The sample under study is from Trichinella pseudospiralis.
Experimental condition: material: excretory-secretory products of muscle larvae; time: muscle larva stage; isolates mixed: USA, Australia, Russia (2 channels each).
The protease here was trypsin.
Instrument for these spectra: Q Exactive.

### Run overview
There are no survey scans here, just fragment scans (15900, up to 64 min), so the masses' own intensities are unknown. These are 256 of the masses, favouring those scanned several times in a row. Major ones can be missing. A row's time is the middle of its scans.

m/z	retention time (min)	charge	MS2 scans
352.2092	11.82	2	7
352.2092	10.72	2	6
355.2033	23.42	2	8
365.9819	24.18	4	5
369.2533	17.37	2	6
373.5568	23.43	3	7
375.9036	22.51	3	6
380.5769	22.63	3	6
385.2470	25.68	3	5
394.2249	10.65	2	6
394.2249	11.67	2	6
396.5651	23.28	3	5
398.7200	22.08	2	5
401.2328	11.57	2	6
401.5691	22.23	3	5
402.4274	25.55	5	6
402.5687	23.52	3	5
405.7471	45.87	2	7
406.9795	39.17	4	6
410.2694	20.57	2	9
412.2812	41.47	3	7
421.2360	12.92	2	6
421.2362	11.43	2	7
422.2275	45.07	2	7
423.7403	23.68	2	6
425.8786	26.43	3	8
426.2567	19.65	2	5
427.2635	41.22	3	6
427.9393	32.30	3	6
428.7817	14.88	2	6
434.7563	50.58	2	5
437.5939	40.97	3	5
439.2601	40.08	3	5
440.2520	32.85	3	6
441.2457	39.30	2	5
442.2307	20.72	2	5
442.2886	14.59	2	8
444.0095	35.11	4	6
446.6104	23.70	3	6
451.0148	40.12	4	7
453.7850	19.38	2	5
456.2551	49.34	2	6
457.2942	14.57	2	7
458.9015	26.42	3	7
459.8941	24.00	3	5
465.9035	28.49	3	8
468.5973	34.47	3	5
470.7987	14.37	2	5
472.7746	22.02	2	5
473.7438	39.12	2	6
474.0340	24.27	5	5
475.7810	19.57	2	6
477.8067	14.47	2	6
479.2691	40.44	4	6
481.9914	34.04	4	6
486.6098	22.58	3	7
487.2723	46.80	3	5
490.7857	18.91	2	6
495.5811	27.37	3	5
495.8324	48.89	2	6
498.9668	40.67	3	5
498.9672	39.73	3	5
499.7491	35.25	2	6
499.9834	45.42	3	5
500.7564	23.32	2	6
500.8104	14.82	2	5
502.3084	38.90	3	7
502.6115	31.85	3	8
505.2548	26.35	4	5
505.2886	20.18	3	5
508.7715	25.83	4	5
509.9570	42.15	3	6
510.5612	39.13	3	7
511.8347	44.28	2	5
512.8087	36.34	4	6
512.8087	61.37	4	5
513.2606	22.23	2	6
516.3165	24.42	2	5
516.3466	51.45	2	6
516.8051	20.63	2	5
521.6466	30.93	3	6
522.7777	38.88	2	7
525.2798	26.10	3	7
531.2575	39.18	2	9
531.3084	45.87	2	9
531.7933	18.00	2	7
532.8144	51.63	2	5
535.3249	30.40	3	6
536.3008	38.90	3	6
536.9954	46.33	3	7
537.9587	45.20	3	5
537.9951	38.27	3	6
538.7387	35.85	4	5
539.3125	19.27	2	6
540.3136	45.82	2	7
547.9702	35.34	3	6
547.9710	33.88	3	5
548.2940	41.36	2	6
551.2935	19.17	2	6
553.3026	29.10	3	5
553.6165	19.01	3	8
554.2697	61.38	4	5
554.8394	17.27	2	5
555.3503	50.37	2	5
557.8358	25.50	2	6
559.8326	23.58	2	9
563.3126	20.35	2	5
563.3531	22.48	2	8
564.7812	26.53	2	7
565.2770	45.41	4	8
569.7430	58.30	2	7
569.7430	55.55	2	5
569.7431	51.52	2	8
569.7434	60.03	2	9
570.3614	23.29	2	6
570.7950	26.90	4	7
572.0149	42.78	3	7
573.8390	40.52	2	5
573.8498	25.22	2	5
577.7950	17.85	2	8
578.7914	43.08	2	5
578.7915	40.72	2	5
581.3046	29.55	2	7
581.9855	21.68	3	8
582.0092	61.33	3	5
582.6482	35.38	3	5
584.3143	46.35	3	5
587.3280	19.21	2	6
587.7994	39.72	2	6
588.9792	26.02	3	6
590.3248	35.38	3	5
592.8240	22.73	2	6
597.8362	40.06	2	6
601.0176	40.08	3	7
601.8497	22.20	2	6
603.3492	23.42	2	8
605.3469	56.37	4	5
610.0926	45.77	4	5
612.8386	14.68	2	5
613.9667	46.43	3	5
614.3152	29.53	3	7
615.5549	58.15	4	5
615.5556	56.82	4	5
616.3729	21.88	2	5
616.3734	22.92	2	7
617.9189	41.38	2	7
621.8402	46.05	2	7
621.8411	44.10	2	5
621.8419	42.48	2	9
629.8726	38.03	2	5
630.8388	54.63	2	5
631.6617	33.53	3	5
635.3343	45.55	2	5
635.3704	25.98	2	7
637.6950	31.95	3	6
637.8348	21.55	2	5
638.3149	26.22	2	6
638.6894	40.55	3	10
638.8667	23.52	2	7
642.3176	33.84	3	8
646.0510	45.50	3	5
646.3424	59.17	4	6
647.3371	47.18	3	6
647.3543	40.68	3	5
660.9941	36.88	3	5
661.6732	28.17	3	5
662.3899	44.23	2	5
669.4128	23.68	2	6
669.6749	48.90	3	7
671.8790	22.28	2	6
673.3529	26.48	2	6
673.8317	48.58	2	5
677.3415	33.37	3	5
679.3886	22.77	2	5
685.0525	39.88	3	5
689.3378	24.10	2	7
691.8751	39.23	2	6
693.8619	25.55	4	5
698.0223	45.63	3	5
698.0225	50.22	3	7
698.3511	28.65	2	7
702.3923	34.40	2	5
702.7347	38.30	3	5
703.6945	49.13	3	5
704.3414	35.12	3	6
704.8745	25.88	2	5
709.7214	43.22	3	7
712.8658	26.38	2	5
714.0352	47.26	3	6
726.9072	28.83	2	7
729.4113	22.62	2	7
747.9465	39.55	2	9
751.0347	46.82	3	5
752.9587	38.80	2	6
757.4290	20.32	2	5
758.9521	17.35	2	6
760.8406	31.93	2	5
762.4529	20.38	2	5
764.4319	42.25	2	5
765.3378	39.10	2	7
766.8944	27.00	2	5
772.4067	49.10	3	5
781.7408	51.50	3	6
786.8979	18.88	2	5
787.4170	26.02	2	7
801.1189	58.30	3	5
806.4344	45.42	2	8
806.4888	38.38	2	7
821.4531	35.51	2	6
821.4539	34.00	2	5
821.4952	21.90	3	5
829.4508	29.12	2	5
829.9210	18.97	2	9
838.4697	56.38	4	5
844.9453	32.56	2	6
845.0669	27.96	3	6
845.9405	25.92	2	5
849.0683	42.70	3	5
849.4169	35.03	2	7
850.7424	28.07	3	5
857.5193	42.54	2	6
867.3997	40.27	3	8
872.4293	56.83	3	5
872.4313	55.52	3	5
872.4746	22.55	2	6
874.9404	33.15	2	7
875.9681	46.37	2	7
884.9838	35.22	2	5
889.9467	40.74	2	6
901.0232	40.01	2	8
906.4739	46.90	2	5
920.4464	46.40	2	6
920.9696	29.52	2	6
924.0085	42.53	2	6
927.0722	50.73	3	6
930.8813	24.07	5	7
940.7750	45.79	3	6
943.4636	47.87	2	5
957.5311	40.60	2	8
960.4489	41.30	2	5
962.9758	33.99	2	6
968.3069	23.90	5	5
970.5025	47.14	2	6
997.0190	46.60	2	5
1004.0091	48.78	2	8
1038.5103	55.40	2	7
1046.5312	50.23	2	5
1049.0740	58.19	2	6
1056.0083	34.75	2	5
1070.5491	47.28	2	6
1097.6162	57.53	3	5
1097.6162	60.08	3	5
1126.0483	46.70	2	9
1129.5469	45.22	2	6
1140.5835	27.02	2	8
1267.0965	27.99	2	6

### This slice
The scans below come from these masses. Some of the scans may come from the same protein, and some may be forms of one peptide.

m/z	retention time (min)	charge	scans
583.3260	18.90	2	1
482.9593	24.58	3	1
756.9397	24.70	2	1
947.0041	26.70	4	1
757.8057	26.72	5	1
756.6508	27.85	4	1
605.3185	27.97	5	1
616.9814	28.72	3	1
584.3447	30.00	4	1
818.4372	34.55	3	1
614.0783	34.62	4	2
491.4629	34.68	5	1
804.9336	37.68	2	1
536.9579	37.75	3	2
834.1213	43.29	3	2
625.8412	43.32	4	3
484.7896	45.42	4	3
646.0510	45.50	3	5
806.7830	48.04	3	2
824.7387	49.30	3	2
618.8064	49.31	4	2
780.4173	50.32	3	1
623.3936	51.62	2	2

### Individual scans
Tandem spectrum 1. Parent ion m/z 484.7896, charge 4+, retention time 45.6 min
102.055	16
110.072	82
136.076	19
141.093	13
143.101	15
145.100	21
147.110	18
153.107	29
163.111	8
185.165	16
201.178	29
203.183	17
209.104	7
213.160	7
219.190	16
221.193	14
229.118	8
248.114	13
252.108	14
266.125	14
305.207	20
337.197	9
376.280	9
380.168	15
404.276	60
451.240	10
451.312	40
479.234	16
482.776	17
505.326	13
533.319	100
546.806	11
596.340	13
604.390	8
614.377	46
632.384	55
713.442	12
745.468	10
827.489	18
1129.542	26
Sequence: [iTRAQ8plex]-VEVLVGAHNVYK[iTRAQ8plex]
Confidence: 0.99
Also possible: none
From: Transmembrane protease serine 9 (Tmprss9, A0A0V0Y9R9)
Peak labels: Imm-E = 102.055; Imm-H = 110.072; Imm-Y = 136.076; int EV = 229.118; int HN = 252.108; int GAH = 266.125; tag ion = 305.207; a(1) = 376.280; b(1) = 404.276; y(1) = 451.312; y(5)++ = 482.776; a(2) = 505.326; b(2) = 533.319; y(7)++ = 546.806; y(8)++ = 596.340; a(3) = 604.390; y(2) = 614.377; b(3) = 632.384; y(3) = 713.442; b(4) = 745.468; y(4) = 827.489

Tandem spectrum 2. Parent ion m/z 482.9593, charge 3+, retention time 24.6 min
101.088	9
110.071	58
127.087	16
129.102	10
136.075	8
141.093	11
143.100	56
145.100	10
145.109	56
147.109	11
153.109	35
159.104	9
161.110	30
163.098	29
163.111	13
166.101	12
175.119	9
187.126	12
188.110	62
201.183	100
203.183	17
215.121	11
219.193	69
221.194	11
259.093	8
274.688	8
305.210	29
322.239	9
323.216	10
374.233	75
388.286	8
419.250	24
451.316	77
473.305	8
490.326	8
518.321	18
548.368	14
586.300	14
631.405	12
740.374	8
Sequence: [iTRAQ8plex]-NVIMHPK[iTRAQ8plex]
Confidence: 0.90
Also possible: none
From: Transmembrane protease serine 9 (Tmprss9, A0A0V0Y9R9)
Peak labels: Imm-H = 110.071; y(2)++ = 274.688; tag ion = 305.210; b(1) = 419.250; y(1) = 451.316; a(2) = 490.326; b(2) = 518.321; y(2) = 548.368; b(3) = 631.405

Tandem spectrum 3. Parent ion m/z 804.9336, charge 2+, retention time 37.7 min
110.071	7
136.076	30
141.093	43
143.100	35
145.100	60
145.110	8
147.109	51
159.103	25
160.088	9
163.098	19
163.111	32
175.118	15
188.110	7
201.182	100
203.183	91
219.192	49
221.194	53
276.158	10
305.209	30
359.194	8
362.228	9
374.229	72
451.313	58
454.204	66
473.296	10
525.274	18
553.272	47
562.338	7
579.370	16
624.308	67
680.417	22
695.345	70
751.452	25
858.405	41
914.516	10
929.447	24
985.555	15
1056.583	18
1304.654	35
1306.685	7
Sequence: [iTRAQ8plex]-C[Methylthio]VAAYATQK[iTRAQ8plex]
Confidence: 0.99
Also possible: none
From: DUF7107 domain-containing protein (T4A_1945, A0A0V1EQY6)
Peak labels: Imm-Y = 136.076; tag ion = 305.209; y(1) = 451.313; b(1) = 454.204; a(2) = 525.274; b(2) = 553.272; y(2)-NH3 = 562.338; y(2) = 579.370; b(3) = 624.308; y(3) = 680.417; b(4) = 695.345; y(4) = 751.452; b(5) = 858.405; y(5) = 914.516; b(6) = 929.447; y(6) = 985.555; y(7) = 1056.583

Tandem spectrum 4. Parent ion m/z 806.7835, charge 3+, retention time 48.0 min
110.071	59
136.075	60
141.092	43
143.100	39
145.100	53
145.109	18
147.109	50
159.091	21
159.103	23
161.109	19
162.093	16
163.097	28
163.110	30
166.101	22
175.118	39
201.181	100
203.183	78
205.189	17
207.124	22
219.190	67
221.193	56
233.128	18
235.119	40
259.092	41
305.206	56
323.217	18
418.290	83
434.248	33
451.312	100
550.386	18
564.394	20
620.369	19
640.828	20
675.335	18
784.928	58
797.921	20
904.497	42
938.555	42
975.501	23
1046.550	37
Sequence: [iTRAQ8plex]-IAGGWN[Deamidated]AAPHSLPYQVK[iTRAQ8plex]
Confidence: 0.65
Also possible: [iTRAQ8plex]-IAGGWN[Deamidated]AAPHSIPYQVK[iTRAQ8plex] 0.30
From: Transmembrane protease serine 9 (Tmprss9, A0A0V0Y9R9)
Peak labels, taking the likeliest candidate: Imm-H = 110.071; Imm-Y = 136.075; Imm-W = 159.091; b(1) = 418.290; y(1) = 451.312; y(2) = 550.386; b(10)++ = 640.828; b(11)-H2O++ = 675.335; b(6) = 904.497; y(5) = 938.555; b(7) = 975.501; b(8) = 1046.550

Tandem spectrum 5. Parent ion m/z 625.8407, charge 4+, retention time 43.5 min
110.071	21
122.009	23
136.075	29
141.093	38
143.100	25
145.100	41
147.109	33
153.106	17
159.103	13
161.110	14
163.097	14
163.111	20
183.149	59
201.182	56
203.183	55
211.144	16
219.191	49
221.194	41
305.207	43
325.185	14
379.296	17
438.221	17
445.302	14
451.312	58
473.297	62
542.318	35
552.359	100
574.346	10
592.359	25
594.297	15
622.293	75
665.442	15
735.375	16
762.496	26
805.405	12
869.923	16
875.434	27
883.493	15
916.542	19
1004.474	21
Sequence: [iTRAQ8plex]-PAC[Methylthio]LPDK[iTRAQ8plex]DDEPITK[iTRAQ8plex]
Confidence: 0.99
Also possible: none
From: Transmembrane protease serine 9 (Tmprss9, A0A0V0Y9R9)
Peak labels: tag ion = 305.207; a(2) = 445.302; y(1) = 451.312; b(2) = 473.297; y(2) = 552.359; a(3) = 594.297; b(3) = 622.293; y(3) = 665.442; b(4) = 735.375; y(4) = 762.496; b(9)++ = 805.405; b(10)++ = 869.923; int PDK[iTRAQ8plex]DD = 875.434; int PDK[iTRAQ8plex]DDE = 1004.474

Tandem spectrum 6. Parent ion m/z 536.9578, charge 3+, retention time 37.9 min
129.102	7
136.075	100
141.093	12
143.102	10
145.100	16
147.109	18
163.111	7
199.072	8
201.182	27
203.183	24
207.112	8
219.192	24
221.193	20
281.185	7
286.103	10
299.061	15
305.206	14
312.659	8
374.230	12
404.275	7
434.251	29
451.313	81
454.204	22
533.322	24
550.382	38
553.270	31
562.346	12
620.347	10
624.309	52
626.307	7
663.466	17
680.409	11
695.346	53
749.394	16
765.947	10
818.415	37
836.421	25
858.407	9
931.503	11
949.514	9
Same neutral mass as scan 3, at another charge and at about the same time. Recurring here: scan 3's b(1), b(2), b(3), b(4), b(5) and y(1).
Sequence: [iTRAQ8plex]-C[Methylthio]VAAYATQK[iTRAQ8plex]
Confidence: 0.99
Also possible: none
From: DUF7107 domain-containing protein (T4A_1945, A0A0V1EQY6)
Peak labels: Imm-Y = 136.075; y(1) = 451.313; b(1) = 454.204; b(2) = 553.270; y(2)-NH3 = 562.346; b(3) = 624.309; b(4) = 695.346; b(5) = 858.407

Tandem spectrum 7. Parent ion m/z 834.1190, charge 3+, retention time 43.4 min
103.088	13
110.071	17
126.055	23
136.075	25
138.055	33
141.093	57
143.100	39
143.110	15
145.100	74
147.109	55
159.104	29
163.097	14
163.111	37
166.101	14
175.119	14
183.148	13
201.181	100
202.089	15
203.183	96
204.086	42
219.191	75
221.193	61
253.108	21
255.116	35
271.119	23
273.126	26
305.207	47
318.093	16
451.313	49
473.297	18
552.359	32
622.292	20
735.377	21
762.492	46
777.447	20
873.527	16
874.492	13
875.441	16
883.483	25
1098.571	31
The same neutral mass as scan 5, at another charge and at about the same time. The peaks in common include scan 5's b(2), b(3), b(4), y(1), y(2) and y(4).
Sequence: [iTRAQ8plex]-PAC[Methylthio]LPDK[iTRAQ8plex]DDEPITK[iTRAQ8plex]
Confidence: 0.99
Also possible: none
From: Transmembrane protease serine 9 (Tmprss9, A0A0V0Y9R9)
Peak labels: tag ion = 305.207; y(1) = 451.313; b(2) = 473.297; y(2) = 552.359; b(3) = 622.292; b(4) = 735.377; y(4) = 762.492; y(8)++ = 777.447; y(5)-H2O = 873.527; y(10)++ = 883.483

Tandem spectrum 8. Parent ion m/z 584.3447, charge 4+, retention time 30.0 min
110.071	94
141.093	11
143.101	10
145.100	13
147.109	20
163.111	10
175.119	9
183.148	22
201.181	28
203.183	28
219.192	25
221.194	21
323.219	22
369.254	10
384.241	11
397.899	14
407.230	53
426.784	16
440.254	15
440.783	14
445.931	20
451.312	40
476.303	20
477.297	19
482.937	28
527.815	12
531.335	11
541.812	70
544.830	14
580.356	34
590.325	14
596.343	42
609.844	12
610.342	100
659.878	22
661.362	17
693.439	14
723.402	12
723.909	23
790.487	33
Sequence: no reliable match

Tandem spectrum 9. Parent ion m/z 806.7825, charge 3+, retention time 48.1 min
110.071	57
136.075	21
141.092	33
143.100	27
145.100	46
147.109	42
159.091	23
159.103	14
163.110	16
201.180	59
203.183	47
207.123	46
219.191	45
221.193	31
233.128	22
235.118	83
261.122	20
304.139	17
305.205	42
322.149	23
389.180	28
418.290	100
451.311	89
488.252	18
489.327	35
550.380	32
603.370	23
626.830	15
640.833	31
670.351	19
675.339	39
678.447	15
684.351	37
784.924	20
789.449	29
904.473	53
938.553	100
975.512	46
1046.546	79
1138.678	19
Sequence: [iTRAQ8plex]-IAGGWN[Deamidated]AAPHSLPYQVK[iTRAQ8plex]
Confidence: 0.65
Also possible: [iTRAQ8plex]-IAGGWN[Deamidated]AAPHSIPYQVK[iTRAQ8plex] 0.30
From: Transmembrane protease serine 9 (Tmprss9, A0A0V0Y9R9)
Peak labels, taking the likeliest candidate: Imm-H = 110.071; Imm-Y = 136.075; Imm-W = 159.091; int PH-CO = 207.123; int PY-CO = 233.128; int PH = 235.118; int PY = 261.122; int PHS-H2O = 304.139; int PHS = 322.149; int PYQ = 389.180; b(1) = 418.290; y(1) = 451.311; b(2) = 489.327; y(2) = 550.380; b(4) = 603.370; b(10)++ = 640.833; b(11)-H2O++ = 675.339; y(3) = 678.447; b(11)++ = 684.351; b(5) = 789.449; b(6) = 904.473; y(5) = 938.553; b(7) = 975.512; b(8) = 1046.546; y(7) = 1138.678

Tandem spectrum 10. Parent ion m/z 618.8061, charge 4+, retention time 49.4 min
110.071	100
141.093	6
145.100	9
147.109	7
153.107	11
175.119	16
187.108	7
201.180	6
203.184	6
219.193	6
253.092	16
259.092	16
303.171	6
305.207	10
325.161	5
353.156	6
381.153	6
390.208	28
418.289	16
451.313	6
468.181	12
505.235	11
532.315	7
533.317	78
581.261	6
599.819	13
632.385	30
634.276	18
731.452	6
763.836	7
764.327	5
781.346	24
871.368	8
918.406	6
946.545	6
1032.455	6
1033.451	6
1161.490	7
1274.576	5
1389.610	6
Sequence: [iTRAQ8plex]-IDVVSGAHDIENHFEDSQR
Confidence: 0.99
Also possible: none
From: Transmembrane protease serine 9 (Tmprss9, A0A0V0Y9R9)
Peak labels: Imm-H = 110.071; y(1) = 175.119; int VS = 187.108; int HD = 253.092; int SGAH = 353.156; int ENH = 381.153; y(3) = 390.208; b(1) = 418.289; y(4) = 505.235; b(2) = 533.317; y(9)++ = 581.261; b(9)++ = 599.819; b(3) = 632.385; y(5) = 634.276; b(4) = 731.452; y(12)++ = 763.836; y(6)-NH3 = 764.327; y(6) = 781.346; y(15)++ = 871.368; y(7) = 918.406; b(7) = 946.545; y(8) = 1032.455; y(8) M+1 = 1033.451; y(9) = 1161.490; y(10) = 1274.576; y(11) = 1389.610

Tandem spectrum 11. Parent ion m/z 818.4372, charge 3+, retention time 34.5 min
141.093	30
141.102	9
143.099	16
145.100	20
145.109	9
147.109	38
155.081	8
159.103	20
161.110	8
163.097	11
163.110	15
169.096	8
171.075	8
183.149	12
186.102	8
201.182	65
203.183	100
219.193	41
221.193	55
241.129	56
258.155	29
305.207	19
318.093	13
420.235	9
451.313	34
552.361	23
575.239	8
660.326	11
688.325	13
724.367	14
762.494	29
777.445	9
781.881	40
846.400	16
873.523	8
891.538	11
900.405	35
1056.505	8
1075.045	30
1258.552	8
Against scan 5, the neutral mass is about 47.04 Da lighter. Shared peaks include scan 5's y(1), y(2) and y(4). Moved by the same mass, divided by the ion's charge: that scan's b(3) to 575.239 (b(5) here), b(4) to 688.325 (b(6) here), b(9)++ to 781.881 (b(11)++ here), b(10)++ to 846.400 (b(12)++ here).
Sequence: TRPAC[Methylthio]LPDK[iTRAQ8plex]DDEPITK[iTRAQ8plex]
Confidence: 0.99
Also possible: none
From: Transmembrane protease serine 9 (Tmprss9, A0A0V0Y9R9)
Peak labels: b(2)-NH3 = 241.129; b(2) = 258.155; int PAC[Methylthio] = 318.093; y(1) = 451.313; y(2) = 552.361; b(5) = 575.239; a(6) = 660.326; b(6) = 688.325; b(10)++ = 724.367; y(4) = 762.494; y(8)++ = 777.445; b(11)++ = 781.881; b(12)++ = 846.400; y(5)-H2O = 873.523; y(5) = 891.538; b(8) = 900.405

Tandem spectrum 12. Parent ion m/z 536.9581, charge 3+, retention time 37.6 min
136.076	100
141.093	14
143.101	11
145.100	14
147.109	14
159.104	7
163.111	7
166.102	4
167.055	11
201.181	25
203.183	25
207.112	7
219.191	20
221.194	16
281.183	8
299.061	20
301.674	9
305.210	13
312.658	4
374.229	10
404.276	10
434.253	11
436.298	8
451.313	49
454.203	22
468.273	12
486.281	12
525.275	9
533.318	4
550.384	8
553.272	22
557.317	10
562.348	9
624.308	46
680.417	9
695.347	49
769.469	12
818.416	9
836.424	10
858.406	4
Same neutral mass as scan 3, in a different charge state and at about the same time. Shared peaks include that scan's b(1), b(2), b(3), b(4), b(5), y(1) and y(3).
Sequence: [iTRAQ8plex]-C[Methylthio]VAAYATQK[iTRAQ8plex]
Confidence: 0.99
Also possible: none
From: DUF7107 domain-containing protein (T4A_1945, A0A0V1EQY6)
Peak labels: Imm-Y = 136.076; tag ion = 305.210; y(1) = 451.313; b(1) = 454.203; a(2) = 525.275; b(2) = 553.272; y(2)-NH3 = 562.348; b(3) = 624.308; y(3) = 680.417; b(4) = 695.347; b(5) = 858.406

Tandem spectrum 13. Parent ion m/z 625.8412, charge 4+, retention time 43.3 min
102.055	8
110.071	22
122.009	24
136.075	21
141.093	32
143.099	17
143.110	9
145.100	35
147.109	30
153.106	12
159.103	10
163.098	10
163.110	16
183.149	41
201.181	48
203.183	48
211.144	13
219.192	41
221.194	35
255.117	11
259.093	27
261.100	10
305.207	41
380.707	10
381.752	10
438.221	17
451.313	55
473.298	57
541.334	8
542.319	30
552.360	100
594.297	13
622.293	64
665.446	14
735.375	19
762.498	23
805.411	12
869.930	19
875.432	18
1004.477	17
The same neutral mass as scan 7, at another charge and at about the same time. Recurring here: scan 7's b(2), b(3), b(4), y(1), y(2) and y(4).
Sequence: [iTRAQ8plex]-PAC[Methylthio]LPDK[iTRAQ8plex]DDEPITK[iTRAQ8plex]
Confidence: 0.99
Also possible: none
From: Transmembrane protease serine 9 (Tmprss9, A0A0V0Y9R9)
Peak labels: Imm-E = 102.055; tag ion = 305.207; y(4)++ = 381.752; y(1) = 451.313; b(2) = 473.298; y(2) = 552.360; a(3) = 594.297; b(3) = 622.293; y(3) = 665.446; b(4) = 735.375; y(4) = 762.498; b(9)++ = 805.411; b(10)++ = 869.930; int PDK[iTRAQ8plex]DD = 875.432; int PDK[iTRAQ8plex]DDE = 1004.477

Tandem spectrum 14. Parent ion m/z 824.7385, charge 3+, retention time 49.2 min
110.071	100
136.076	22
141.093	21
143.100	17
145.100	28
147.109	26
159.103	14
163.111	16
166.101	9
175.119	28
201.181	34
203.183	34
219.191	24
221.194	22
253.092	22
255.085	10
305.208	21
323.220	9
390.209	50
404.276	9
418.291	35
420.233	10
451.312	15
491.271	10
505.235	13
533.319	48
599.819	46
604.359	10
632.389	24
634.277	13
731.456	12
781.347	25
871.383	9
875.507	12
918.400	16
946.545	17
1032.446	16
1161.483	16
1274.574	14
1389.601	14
Same neutral mass as scan 10, in a different charge state and at about the same time. Shared peaks include that scan's y(5), y(6), y(7), y(8), y(9), y(10), y(11) and y(15)++.
Sequence: [iTRAQ8plex]-IDVVSGAHDIENHFEDSQR
Confidence: 0.99
Also possible: none
From: Transmembrane protease serine 9 (Tmprss9, A0A0V0Y9R9)
Peak labels: Imm-H = 110.071; y(1) = 175.119; int HD = 253.092; y(3) = 390.209; b(1) = 418.291; y(4) = 505.235; b(2) = 533.319; b(9)++ = 599.819; b(3) = 632.389; y(5) = 634.277; b(4) = 731.456; y(6) = 781.347; y(15)++ = 871.383; b(6) = 875.507; y(7) = 918.400; b(7) = 946.545; y(8) = 1032.446; y(9) = 1161.483; y(10) = 1274.574; y(11) = 1389.601

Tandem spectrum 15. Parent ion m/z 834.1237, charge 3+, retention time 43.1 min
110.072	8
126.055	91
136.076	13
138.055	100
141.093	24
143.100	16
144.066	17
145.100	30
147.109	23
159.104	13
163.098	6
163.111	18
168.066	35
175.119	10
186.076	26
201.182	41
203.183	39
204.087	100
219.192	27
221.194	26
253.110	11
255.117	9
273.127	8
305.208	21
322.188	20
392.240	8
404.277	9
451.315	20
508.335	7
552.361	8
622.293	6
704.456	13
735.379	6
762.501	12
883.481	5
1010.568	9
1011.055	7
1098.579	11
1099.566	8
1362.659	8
The same neutral mass as scan 13, in a different charge state and at about the same time. The peaks in common include that scan's b(3), b(4), y(1), y(2) and y(4).
Sequence: [iTRAQ8plex]-PAC[Methylthio]LPDK[iTRAQ8plex]DDEPITK[iTRAQ8plex]
Confidence: 0.80
Also possible: none
From: Transmembrane protease serine 9 (Tmprss9, A0A0V0Y9R9), if the peptide is right
Peak labels: tag ion = 305.208; y(1) = 451.315; y(2) = 552.361; b(3) = 622.293; b(4) = 735.379; y(4) = 762.501; y(10)++ = 883.481

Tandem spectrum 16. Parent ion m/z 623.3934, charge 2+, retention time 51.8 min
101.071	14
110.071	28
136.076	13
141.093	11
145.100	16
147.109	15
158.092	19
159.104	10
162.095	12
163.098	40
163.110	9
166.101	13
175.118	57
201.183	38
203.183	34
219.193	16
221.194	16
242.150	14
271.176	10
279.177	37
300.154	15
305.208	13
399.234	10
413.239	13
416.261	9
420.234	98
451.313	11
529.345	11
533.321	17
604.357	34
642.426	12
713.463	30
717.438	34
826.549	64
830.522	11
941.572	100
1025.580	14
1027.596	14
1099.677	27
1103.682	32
Sequence: [iTRAQ8plex]-DIALLQLR
Confidence: 0.99
Also possible: none
From: Transmembrane protease serine 9 (Tmprss9, A0A0V0Y9R9)
Peak labels: Imm-Q = 101.071; y(1)-NH3 = 158.092; y(1) = 175.118; int LQ = 242.150; y(2)-NH3 = 271.176; y(3)-NH3 = 399.234; y(3) = 416.261; b(1) = 420.234; y(4) = 529.345; b(2) = 533.321; b(3) = 604.357; y(5) = 642.426; y(6) = 713.463; b(4) = 717.438; y(7) = 826.549; b(5) = 830.522

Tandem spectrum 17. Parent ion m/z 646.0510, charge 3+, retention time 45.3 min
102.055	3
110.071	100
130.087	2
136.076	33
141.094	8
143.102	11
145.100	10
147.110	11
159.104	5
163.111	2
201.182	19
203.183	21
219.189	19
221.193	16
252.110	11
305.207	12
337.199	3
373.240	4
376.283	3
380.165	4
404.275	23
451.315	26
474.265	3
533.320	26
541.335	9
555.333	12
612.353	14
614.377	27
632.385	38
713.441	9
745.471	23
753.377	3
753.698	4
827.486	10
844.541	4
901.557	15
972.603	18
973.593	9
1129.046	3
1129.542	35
The same neutral mass as scan 1, in a different charge state and at about the same time. Shared peaks include that scan's b(1), b(2), b(3), b(4), y(1), y(2), y(3) and y(4).
Sequence: [iTRAQ8plex]-VEVLVGAHNVYK[iTRAQ8plex]
Confidence: 0.99
Also possible: none
From: Transmembrane protease serine 9 (Tmprss9, A0A0V0Y9R9)
Peak labels: Imm-E = 102.055; Imm-H = 110.071; Imm-Y = 136.076; int HN = 252.110; a(1) = 376.283; int GAHN = 380.165; b(1) = 404.275; y(1) = 451.315; y(5)-NH3++ = 474.265; b(2) = 533.320; b(8)++ = 555.333; b(9)++ = 612.353; y(2) = 614.377; b(3) = 632.385; y(3) = 713.441; b(4) = 745.471; y(4) = 827.486; b(5) = 844.541; b(6) = 901.557; b(7) = 972.603

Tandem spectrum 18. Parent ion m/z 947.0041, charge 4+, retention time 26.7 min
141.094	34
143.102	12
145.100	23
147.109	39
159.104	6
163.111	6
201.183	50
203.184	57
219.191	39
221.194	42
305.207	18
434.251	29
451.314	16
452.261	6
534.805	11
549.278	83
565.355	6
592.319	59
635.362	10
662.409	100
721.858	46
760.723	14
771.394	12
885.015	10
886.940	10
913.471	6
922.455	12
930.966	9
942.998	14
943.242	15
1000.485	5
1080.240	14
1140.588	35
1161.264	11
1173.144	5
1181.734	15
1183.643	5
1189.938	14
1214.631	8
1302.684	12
Sequence: [iTRAQ8plex]-EN[Deamidated]SK[iTRAQ8plex]NSGDVSGSASSTAGSSAISK[iTRAQ8plex]PNK[iTRAQ8plex]
Confidence: 0.90
Also possible: none
From: Transmembrane protease serine 9 (Tmprss9, A0A0V0Y9R9)
Peak labels: b(1) = 434.251; y(1) = 451.314; b(4)++ = 534.805; b(2) = 549.278; y(2) = 565.355; int N[Deamidated]SK[iTRAQ8plex] = 635.362; y(3) = 662.409; y(12)++ = 885.015; b(15)-NH3++ = 1000.485; y(5) = 1181.734

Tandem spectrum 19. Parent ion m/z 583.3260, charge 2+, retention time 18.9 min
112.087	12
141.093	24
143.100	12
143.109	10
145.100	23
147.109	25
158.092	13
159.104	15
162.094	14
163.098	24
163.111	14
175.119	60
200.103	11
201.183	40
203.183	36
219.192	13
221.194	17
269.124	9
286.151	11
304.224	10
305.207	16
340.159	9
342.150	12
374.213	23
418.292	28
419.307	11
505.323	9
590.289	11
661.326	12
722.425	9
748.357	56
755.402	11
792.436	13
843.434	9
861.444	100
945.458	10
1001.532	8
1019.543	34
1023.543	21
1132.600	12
Sequence: [iTRAQ8plex]-LSASEAQR
Confidence: 0.80
Also possible: none
From: Lamin-C (LamC, A0A0V1HGI8), if the peptide is right
Peak labels: Imm-R-NH3 = 112.087; y(1)-NH3 = 158.092; y(1) = 175.119; y(2)-NH3 = 286.151; y(3) = 374.213; b(1) = 418.292; b(2) = 505.323; y(5) = 590.289; y(6) = 661.326; y(7) = 748.357; b(5) = 792.436

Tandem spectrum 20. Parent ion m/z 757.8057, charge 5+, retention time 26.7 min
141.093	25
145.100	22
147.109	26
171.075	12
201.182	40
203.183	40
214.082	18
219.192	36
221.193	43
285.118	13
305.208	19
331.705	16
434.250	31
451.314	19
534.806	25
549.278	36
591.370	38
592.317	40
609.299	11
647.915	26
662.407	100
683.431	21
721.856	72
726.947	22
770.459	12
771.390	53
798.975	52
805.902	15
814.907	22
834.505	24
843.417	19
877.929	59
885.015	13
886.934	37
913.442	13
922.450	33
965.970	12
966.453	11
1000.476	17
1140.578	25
Same neutral mass as scan 18, in a different charge state and at about the same time. Recurring here: scan 18's b(1), b(2), b(4)++, y(1), y(3) and y(12)++.
Sequence: [iTRAQ8plex]-EN[Deamidated]SK[iTRAQ8plex]NSGDVSGSASSTAGSSAISK[iTRAQ8plex]PNK[iTRAQ8plex]
Confidence: 0.98
Also possible: none
From: Transmembrane protease serine 9 (Tmprss9, A0A0V0Y9R9)
Peak labels: tag ion = 305.208; y(3)++ = 331.705; b(1) = 434.250; y(1) = 451.314; b(4)++ = 534.806; b(2) = 549.278; y(5)++ = 591.370; y(6)++ = 647.915; y(3) = 662.407; y(7)++ = 683.431; y(8)++ = 726.947; y(9)++ = 770.459; y(10)++ = 798.975; b(10)-NH3++ = 805.902; b(12)-NH3++ = 877.929; y(12)++ = 885.015; b(13)-NH3++ = 913.442; b(15)-NH3++ = 1000.476

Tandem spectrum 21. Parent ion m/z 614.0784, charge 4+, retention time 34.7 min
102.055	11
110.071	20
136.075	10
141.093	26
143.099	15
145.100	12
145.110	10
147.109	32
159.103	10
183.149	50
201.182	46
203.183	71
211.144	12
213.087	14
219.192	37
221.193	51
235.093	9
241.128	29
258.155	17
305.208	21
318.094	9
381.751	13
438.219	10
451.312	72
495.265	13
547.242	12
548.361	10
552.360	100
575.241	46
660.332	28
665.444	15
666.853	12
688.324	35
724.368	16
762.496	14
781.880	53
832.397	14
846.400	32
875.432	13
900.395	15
Same neutral mass as scan 11, at another charge and at about the same time. Recurring here: scan 11's b(6), b(8), b(10)++, b(11)++, b(12)++, y(1), y(2) and y(4).
Sequence: TRPAC[Methylthio]LPDK[iTRAQ8plex]DDEPITK[iTRAQ8plex]
Confidence: 0.99
Also possible: none
From: Transmembrane protease serine 9 (Tmprss9, A0A0V0Y9R9)
Peak labels: Imm-E = 102.055; int LP-CO = 183.149; int LP = 211.144; int PD = 213.087; b(2)-NH3 = 241.128; b(2) = 258.155; tag ion = 305.208; int PAC[Methylthio] = 318.094; y(4)++ = 381.751; y(1) = 451.312; y(6)-NH3++ = 495.265; a(5) = 547.242; y(2) = 552.360; b(5) = 575.241; a(6) = 660.332; y(3) = 665.444; b(9)++ = 666.853; b(6) = 688.324; b(10)++ = 724.368; y(4) = 762.496; b(11)++ = 781.880; b(12)++ = 846.400; int PDK[iTRAQ8plex]DD = 875.432; b(8) = 900.395

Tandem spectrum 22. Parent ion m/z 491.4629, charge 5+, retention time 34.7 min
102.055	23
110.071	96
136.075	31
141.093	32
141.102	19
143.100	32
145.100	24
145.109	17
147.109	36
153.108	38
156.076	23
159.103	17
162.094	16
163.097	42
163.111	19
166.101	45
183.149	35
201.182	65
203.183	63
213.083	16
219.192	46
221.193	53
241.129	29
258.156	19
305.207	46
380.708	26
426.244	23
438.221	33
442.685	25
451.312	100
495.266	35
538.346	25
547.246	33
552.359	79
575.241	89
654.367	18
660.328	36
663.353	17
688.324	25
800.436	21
The same neutral mass as scan 21, in a different charge state and at about the same time. Recurring here: that scan's b(2), b(5), b(6), y(1) and y(2).
Sequence: TRPAC[Methylthio]LPDK[iTRAQ8plex]DDEPITK[iTRAQ8plex]
Confidence: 0.90
Also possible: none
From: Transmembrane protease serine 9 (Tmprss9, A0A0V0Y9R9)
Peak labels: Imm-E = 102.055; b(2)-NH3 = 241.129; b(2) = 258.156; b(4) = 426.244; y(1) = 451.312; y(6)-NH3++ = 495.266; a(5) = 547.246; y(2) = 552.359; b(5) = 575.241; a(6) = 660.328; int DK[iTRAQ8plex]D = 663.353; b(6) = 688.324

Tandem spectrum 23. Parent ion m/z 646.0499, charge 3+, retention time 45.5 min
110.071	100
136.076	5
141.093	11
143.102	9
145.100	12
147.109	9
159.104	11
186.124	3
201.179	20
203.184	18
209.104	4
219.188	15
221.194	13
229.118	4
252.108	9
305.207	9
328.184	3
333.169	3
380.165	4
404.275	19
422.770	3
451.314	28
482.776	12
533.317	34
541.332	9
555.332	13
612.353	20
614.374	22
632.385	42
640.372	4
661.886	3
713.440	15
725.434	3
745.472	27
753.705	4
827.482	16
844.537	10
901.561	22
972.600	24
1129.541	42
The same neutral mass as scan 1, at another charge and at about the same time. Shared peaks include that scan's b(2), b(3), b(4), y(1), y(2), y(3), y(4) and y(5)++.
Sequence: [iTRAQ8plex]-VEVLVGAHNVYK[iTRAQ8plex]
Confidence: 0.99
Also possible: none
From: Transmembrane protease serine 9 (Tmprss9, A0A0V0Y9R9)
Peak labels: Imm-H = 110.071; Imm-Y = 136.076; int AH = 209.104; int EV = 229.118; int HN = 252.108; int GAHN = 380.165; b(1) = 404.275; y(1) = 451.314; y(5)++ = 482.776; b(2) = 533.317; b(8)++ = 555.332; b(9)++ = 612.353; y(2) = 614.374; b(3) = 632.385; parent-NH3+++ = 640.372; b(10)++ = 661.886; y(3) = 713.440; b(4) = 745.472; y(4) = 827.482; b(5) = 844.537; b(6) = 901.561; b(7) = 972.600

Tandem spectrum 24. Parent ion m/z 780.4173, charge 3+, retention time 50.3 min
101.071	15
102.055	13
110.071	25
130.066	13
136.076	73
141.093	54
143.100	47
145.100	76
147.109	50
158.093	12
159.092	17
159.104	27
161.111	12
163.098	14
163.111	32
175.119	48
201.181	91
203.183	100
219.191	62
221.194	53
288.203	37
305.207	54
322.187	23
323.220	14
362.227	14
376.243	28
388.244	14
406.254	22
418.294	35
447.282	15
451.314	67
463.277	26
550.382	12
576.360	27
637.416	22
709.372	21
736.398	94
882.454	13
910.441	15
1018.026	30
Sequence: [iTRAQ8plex]-TGLC[Methylthio]GQFNK[iTRAQ8plex]PSLYTR
Confidence: 0.80
Also possible: none
From: Transmembrane protease serine 9 (Tmprss9, A0A0V0Y9R9), if the peptide is right
Peak labels: Imm-Q = 101.071; Imm-Y = 136.076; y(1)-NH3 = 158.093; y(1) = 175.119; b(1) = 406.254; b(2) = 463.277; b(3) = 576.360; y(6) = 736.398; y(12)++ = 882.454; b(6) = 910.441

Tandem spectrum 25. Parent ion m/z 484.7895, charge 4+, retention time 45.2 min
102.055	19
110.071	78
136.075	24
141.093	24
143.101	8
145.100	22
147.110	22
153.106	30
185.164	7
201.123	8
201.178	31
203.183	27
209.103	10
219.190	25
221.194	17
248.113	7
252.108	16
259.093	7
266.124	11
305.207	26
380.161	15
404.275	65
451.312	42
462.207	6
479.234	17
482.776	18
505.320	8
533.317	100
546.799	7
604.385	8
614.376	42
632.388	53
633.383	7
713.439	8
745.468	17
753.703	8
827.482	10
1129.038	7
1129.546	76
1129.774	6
The same precursor as scan 1 and at about the same time. Shared peaks include scan 1's b(3), b(4), y(1), y(2), y(3), y(4), y(5)++ and y(7)++.
Sequence: [iTRAQ8plex]-VEVLVGAHNVYK[iTRAQ8plex]
Confidence: 0.99
Also possible: none
From: Transmembrane protease serine 9 (Tmprss9, A0A0V0Y9R9)
Peak labels: Imm-E = 102.055; Imm-H = 110.071; Imm-Y = 136.075; int AH = 209.103; int HN = 252.108; int GAH = 266.124; tag ion = 305.207; int GAHN = 380.161; b(1) = 404.275; y(1) = 451.312; y(5)++ = 482.776; a(2) = 505.320; b(2) = 533.317; y(7)++ = 546.799; a(3) = 604.385; y(2) = 614.376; b(3) = 632.388; y(3) = 713.439; b(4) = 745.468; y(4) = 827.482

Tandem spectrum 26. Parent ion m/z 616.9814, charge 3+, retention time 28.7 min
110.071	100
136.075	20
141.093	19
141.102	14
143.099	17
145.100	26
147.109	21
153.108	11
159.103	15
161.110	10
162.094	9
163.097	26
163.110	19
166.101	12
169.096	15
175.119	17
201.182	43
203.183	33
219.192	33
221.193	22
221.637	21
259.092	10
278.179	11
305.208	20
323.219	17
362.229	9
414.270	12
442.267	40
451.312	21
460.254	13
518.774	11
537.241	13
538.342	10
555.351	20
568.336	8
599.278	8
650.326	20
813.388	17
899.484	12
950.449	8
Sequence: [iTRAQ8plex]-HLQTDHYLGMSSR
Confidence: 0.99
Also possible: none
From: Stromal cell-derived factor 2 (RNF13, A0A0V1IPE6)
Peak labels: Imm-H = 110.071; Imm-Y = 136.075; y(1) = 175.119; b(1)++ = 221.637; b(2)++ = 278.179; a(1) = 414.270; b(1) = 442.267; b(6)++ = 518.774; y(5) = 537.241; b(2) = 555.351; y(6) = 650.326; y(7) = 813.388; b(5) = 899.484; y(8) = 950.449

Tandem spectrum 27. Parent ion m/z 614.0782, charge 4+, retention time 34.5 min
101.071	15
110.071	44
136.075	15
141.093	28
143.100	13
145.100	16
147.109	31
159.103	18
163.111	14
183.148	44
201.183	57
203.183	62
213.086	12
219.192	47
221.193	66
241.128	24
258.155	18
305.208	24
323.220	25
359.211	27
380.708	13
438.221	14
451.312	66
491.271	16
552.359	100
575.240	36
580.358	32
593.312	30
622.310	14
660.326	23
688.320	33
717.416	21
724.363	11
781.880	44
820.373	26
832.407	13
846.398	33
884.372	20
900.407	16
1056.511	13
Same precursor as scan 21 and at about the same time. Shared peaks include that scan's b(5), b(6), b(8), b(10)++, b(11)++, b(12)++, y(1) and y(2).
Sequence: TRPAC[Methylthio]LPDK[iTRAQ8plex]DDEPITK[iTRAQ8plex]
Confidence: 0.99
Also possible: none
From: Transmembrane protease serine 9 (Tmprss9, A0A0V0Y9R9)
Peak labels: b(2)-NH3 = 241.128; b(2) = 258.155; tag ion = 305.208; y(1) = 451.312; y(2) = 552.359; b(5) = 575.240; a(6) = 660.326; b(6) = 688.320; b(10)++ = 724.363; b(11)++ = 781.880; b(12)++ = 846.398; b(8) = 900.407

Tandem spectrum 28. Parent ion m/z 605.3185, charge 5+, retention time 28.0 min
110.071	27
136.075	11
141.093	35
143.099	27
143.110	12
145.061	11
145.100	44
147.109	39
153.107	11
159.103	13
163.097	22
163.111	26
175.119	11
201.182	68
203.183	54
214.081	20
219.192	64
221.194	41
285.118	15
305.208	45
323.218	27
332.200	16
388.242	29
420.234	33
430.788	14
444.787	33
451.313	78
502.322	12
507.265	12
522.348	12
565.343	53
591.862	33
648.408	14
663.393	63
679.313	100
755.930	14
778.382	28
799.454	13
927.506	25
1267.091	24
Sequence: [iTRAQ8plex]-N[Deamidated]SGDVSGSASSTAGSSAISK[iTRAQ8plex]PNK[iTRAQ8plex]
Confidence: 0.40
Also possible: [iTRAQ8plex]-NSGDVSGSASSTAGSSAISK[iTRAQ8plex]PN[Deamidated]K[iTRAQ8plex] 0.20
From: Transmembrane protease serine 9 (Tmprss9, A0A0V0Y9R9), if the peptide is right
Peak labels, taking the likeliest candidate: tag ion = 305.208; b(1) = 420.234; y(1) = 451.313; b(2) = 507.265; b(4) = 679.313; b(5) = 778.382

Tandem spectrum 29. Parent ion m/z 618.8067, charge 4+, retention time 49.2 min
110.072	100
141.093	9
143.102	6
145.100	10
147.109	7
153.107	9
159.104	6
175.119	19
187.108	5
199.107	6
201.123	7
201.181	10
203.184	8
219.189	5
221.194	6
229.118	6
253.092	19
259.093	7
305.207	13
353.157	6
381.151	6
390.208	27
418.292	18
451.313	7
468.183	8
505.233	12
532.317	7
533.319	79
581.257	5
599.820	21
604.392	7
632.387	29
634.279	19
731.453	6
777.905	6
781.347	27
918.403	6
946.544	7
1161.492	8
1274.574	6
The same precursor as scan 10 and at about the same time. Shared peaks include that scan's y(3), y(4), y(5), y(6), y(7), y(9), y(9)++ and y(10).
Sequence: [iTRAQ8plex]-IDVVSGAHDIENHFEDSQR
Confidence: 0.99
Also possible: none
From: Transmembrane protease serine 9 (Tmprss9, A0A0V0Y9R9)
Peak labels: Imm-H = 110.072; y(1) = 175.119; int VS = 187.108; int DI-CO = 201.123; int DI = 229.118; int HD = 253.092; int SGAH = 353.157; int ENH = 381.151; y(3) = 390.208; b(1) = 418.292; y(4) = 505.233; b(2) = 533.319; y(9)++ = 581.257; b(9)++ = 599.820; a(3) = 604.392; b(3) = 632.387; y(5) = 634.279; b(4) = 731.453; b(12)++ = 777.905; y(6) = 781.347; y(7) = 918.403; b(7) = 946.544; y(9) = 1161.492; y(10) = 1274.574

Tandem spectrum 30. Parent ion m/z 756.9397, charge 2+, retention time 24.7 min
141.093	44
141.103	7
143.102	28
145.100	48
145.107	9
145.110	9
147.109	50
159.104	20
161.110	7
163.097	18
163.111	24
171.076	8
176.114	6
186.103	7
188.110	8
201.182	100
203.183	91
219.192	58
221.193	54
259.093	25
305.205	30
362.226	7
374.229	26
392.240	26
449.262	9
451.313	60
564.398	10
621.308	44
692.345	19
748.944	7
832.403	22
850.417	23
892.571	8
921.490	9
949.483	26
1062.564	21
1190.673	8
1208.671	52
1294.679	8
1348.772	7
Sequence: [iTRAQ8plex]-SGGDAGTVLK[iTRAQ8plex]
Confidence: 0.99
Also possible: none
From: Transmembrane protease serine 9 (Tmprss9, A0A0V0Y9R9)
Peak labels: b(1) = 392.240; b(2) = 449.262; y(1) = 451.313; y(2) = 564.398; b(4) = 621.308; b(5) = 692.345; b(7)-H2O = 832.403; b(7) = 850.417; y(6) = 892.571; a(8) = 921.490; b(8) = 949.483; b(9) = 1062.564

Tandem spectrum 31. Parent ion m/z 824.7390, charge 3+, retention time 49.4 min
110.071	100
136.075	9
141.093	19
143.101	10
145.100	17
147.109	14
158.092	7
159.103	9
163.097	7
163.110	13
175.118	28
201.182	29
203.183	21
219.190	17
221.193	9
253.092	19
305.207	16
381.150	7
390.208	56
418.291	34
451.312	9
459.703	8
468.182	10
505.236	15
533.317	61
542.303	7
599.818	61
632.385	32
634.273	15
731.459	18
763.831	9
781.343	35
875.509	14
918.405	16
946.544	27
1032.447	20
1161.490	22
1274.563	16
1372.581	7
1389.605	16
Same neutral mass as scan 10, at another charge and at about the same time. Shared peaks include that scan's y(5), y(6), y(7), y(8), y(9), y(10), y(11) and y(12)++.
Sequence: [iTRAQ8plex]-IDVVSGAHDIENHFEDSQR
Confidence: 0.99
Also possible: none
From: Transmembrane protease serine 9 (Tmprss9, A0A0V0Y9R9)
Peak labels: Imm-H = 110.071; y(1)-NH3 = 158.092; y(1) = 175.118; int HD = 253.092; int ENH = 381.150; y(3) = 390.208; b(1) = 418.291; y(7)++ = 459.703; y(4) = 505.236; b(2) = 533.317; b(8)++ = 542.303; b(9)++ = 599.818; b(3) = 632.385; y(5) = 634.273; b(4) = 731.459; y(12)++ = 763.831; y(6) = 781.343; b(6) = 875.509; y(7) = 918.405; b(7) = 946.544; y(8) = 1032.447; y(9) = 1161.490; y(10) = 1274.563; y(11)-NH3 = 1372.581; y(11) = 1389.605

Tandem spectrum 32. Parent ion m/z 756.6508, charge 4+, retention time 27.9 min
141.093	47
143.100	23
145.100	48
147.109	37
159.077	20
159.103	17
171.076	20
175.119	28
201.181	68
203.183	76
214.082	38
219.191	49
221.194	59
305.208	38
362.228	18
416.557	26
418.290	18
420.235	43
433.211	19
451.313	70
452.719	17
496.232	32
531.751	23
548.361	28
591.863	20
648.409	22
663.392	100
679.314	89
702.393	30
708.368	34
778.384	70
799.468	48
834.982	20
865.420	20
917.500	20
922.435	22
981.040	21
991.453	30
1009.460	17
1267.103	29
Sequence: [iTRAQ8plex]-N[Deamidated]SGDVSGSASSTAGSSAISK[iTRAQ8plex]PN[Deamidated]K[iTRAQ8plex]
Confidence: 0.99
Also possible: none
From: Transmembrane protease serine 9 (Tmprss9, A0A0V0Y9R9)
Peak labels: int SA = 159.077; tag ion = 305.208; b(1) = 420.235; y(1) = 451.313; y(5)++ = 591.863; y(6)++ = 648.409; y(3) = 663.392; b(4) = 679.314; b(5) = 778.384; y(10)++ = 799.468; y(11)++ = 834.982; b(6) = 865.420; b(7) = 922.435; b(8)-H2O = 991.453; b(8) = 1009.460

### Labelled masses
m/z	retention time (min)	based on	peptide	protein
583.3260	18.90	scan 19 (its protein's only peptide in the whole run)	[iTRAQ8plex]-LSASEAQR (uncertain)	LamC, if the peptide is right (rests on one peptide)
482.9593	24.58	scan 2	[iTRAQ8plex]-NVIMHPK[iTRAQ8plex]	Tmprss9
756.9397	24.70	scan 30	[iTRAQ8plex]-SGGDAGTVLK[iTRAQ8plex]	Tmprss9
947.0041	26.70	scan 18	[iTRAQ8plex]-EN[Deamidated]SK[iTRAQ8plex]NSGDVSGSASSTAGSSAISK[iTRAQ8plex]PNK[iTRAQ8plex]	Tmprss9
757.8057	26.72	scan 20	[iTRAQ8plex]-EN[Deamidated]SK[iTRAQ8plex]NSGDVSGSASSTAGSSAISK[iTRAQ8plex]PNK[iTRAQ8plex]	Tmprss9
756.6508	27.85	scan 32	[iTRAQ8plex]-N[Deamidated]SGDVSGSASSTAGSSAISK[iTRAQ8plex]PN[Deamidated]K[iTRAQ8plex]	Tmprss9
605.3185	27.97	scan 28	[iTRAQ8plex]-N[Deamidated]SGDVSGSASSTAGSSAISK[iTRAQ8plex]PNK[iTRAQ8plex] (only a guess)	Tmprss9, if the peptide is right
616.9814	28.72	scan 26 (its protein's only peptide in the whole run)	[iTRAQ8plex]-HLQTDHYLGMSSR	RNF13 (rests on one peptide)
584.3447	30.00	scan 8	unassigned	-
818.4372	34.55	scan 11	TRPAC[Methylthio]LPDK[iTRAQ8plex]DDEPITK[iTRAQ8plex]	Tmprss9
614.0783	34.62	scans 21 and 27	TRPAC[Methylthio]LPDK[iTRAQ8plex]DDEPITK[iTRAQ8plex]	Tmprss9
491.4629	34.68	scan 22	TRPAC[Methylthio]LPDK[iTRAQ8plex]DDEPITK[iTRAQ8plex]	Tmprss9
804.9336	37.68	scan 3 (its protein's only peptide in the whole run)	[iTRAQ8plex]-C[Methylthio]VAAYATQK[iTRAQ8plex]	DUF7107 domain-containing protein (A0A0V1EQY6) (rests on one peptide)
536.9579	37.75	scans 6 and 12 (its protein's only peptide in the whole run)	[iTRAQ8plex]-C[Methylthio]VAAYATQK[iTRAQ8plex]	DUF7107 domain-containing protein (A0A0V1EQY6) (rests on one peptide)
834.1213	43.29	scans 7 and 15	[iTRAQ8plex]-PAC[Methylthio]LPDK[iTRAQ8plex]DDEPITK[iTRAQ8plex]	Tmprss9
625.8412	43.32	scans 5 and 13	[iTRAQ8plex]-PAC[Methylthio]LPDK[iTRAQ8plex]DDEPITK[iTRAQ8plex]	Tmprss9
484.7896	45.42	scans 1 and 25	[iTRAQ8plex]-VEVLVGAHNVYK[iTRAQ8plex]	Tmprss9
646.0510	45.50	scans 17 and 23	[iTRAQ8plex]-VEVLVGAHNVYK[iTRAQ8plex]	Tmprss9
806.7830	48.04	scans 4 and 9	[iTRAQ8plex]-IAGGWN[Deamidated]AAPHSLPYQVK[iTRAQ8plex] (I or L uncertain)	Tmprss9
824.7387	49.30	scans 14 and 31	[iTRAQ8plex]-IDVVSGAHDIENHFEDSQR	Tmprss9
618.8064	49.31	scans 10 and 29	[iTRAQ8plex]-IDVVSGAHDIENHFEDSQR	Tmprss9
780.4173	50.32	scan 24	[iTRAQ8plex]-TGLC[Methylthio]GQFNK[iTRAQ8plex]PSLYTR (uncertain)	Tmprss9, if the peptide is right
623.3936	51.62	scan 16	[iTRAQ8plex]-DIALLQLR	Tmprss9

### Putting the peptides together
- Scans 1, 2, 4, 5, 7, 9, 10, 11, 13, 14, 16, 17, 18, 20, 21, 22, 23, 25, 27, 29, 30, 31 and 32: 10 peptides of Transmembrane protease serine 9 (Tmprss9, A0A0V0Y9R9). These scans cover residues 40-56, 105-123, 160-175, 188-197, 407-418, 431-437, 446-453 and 557-583 of its 689 residues. Scans 15, 24 and 28 may belong here too.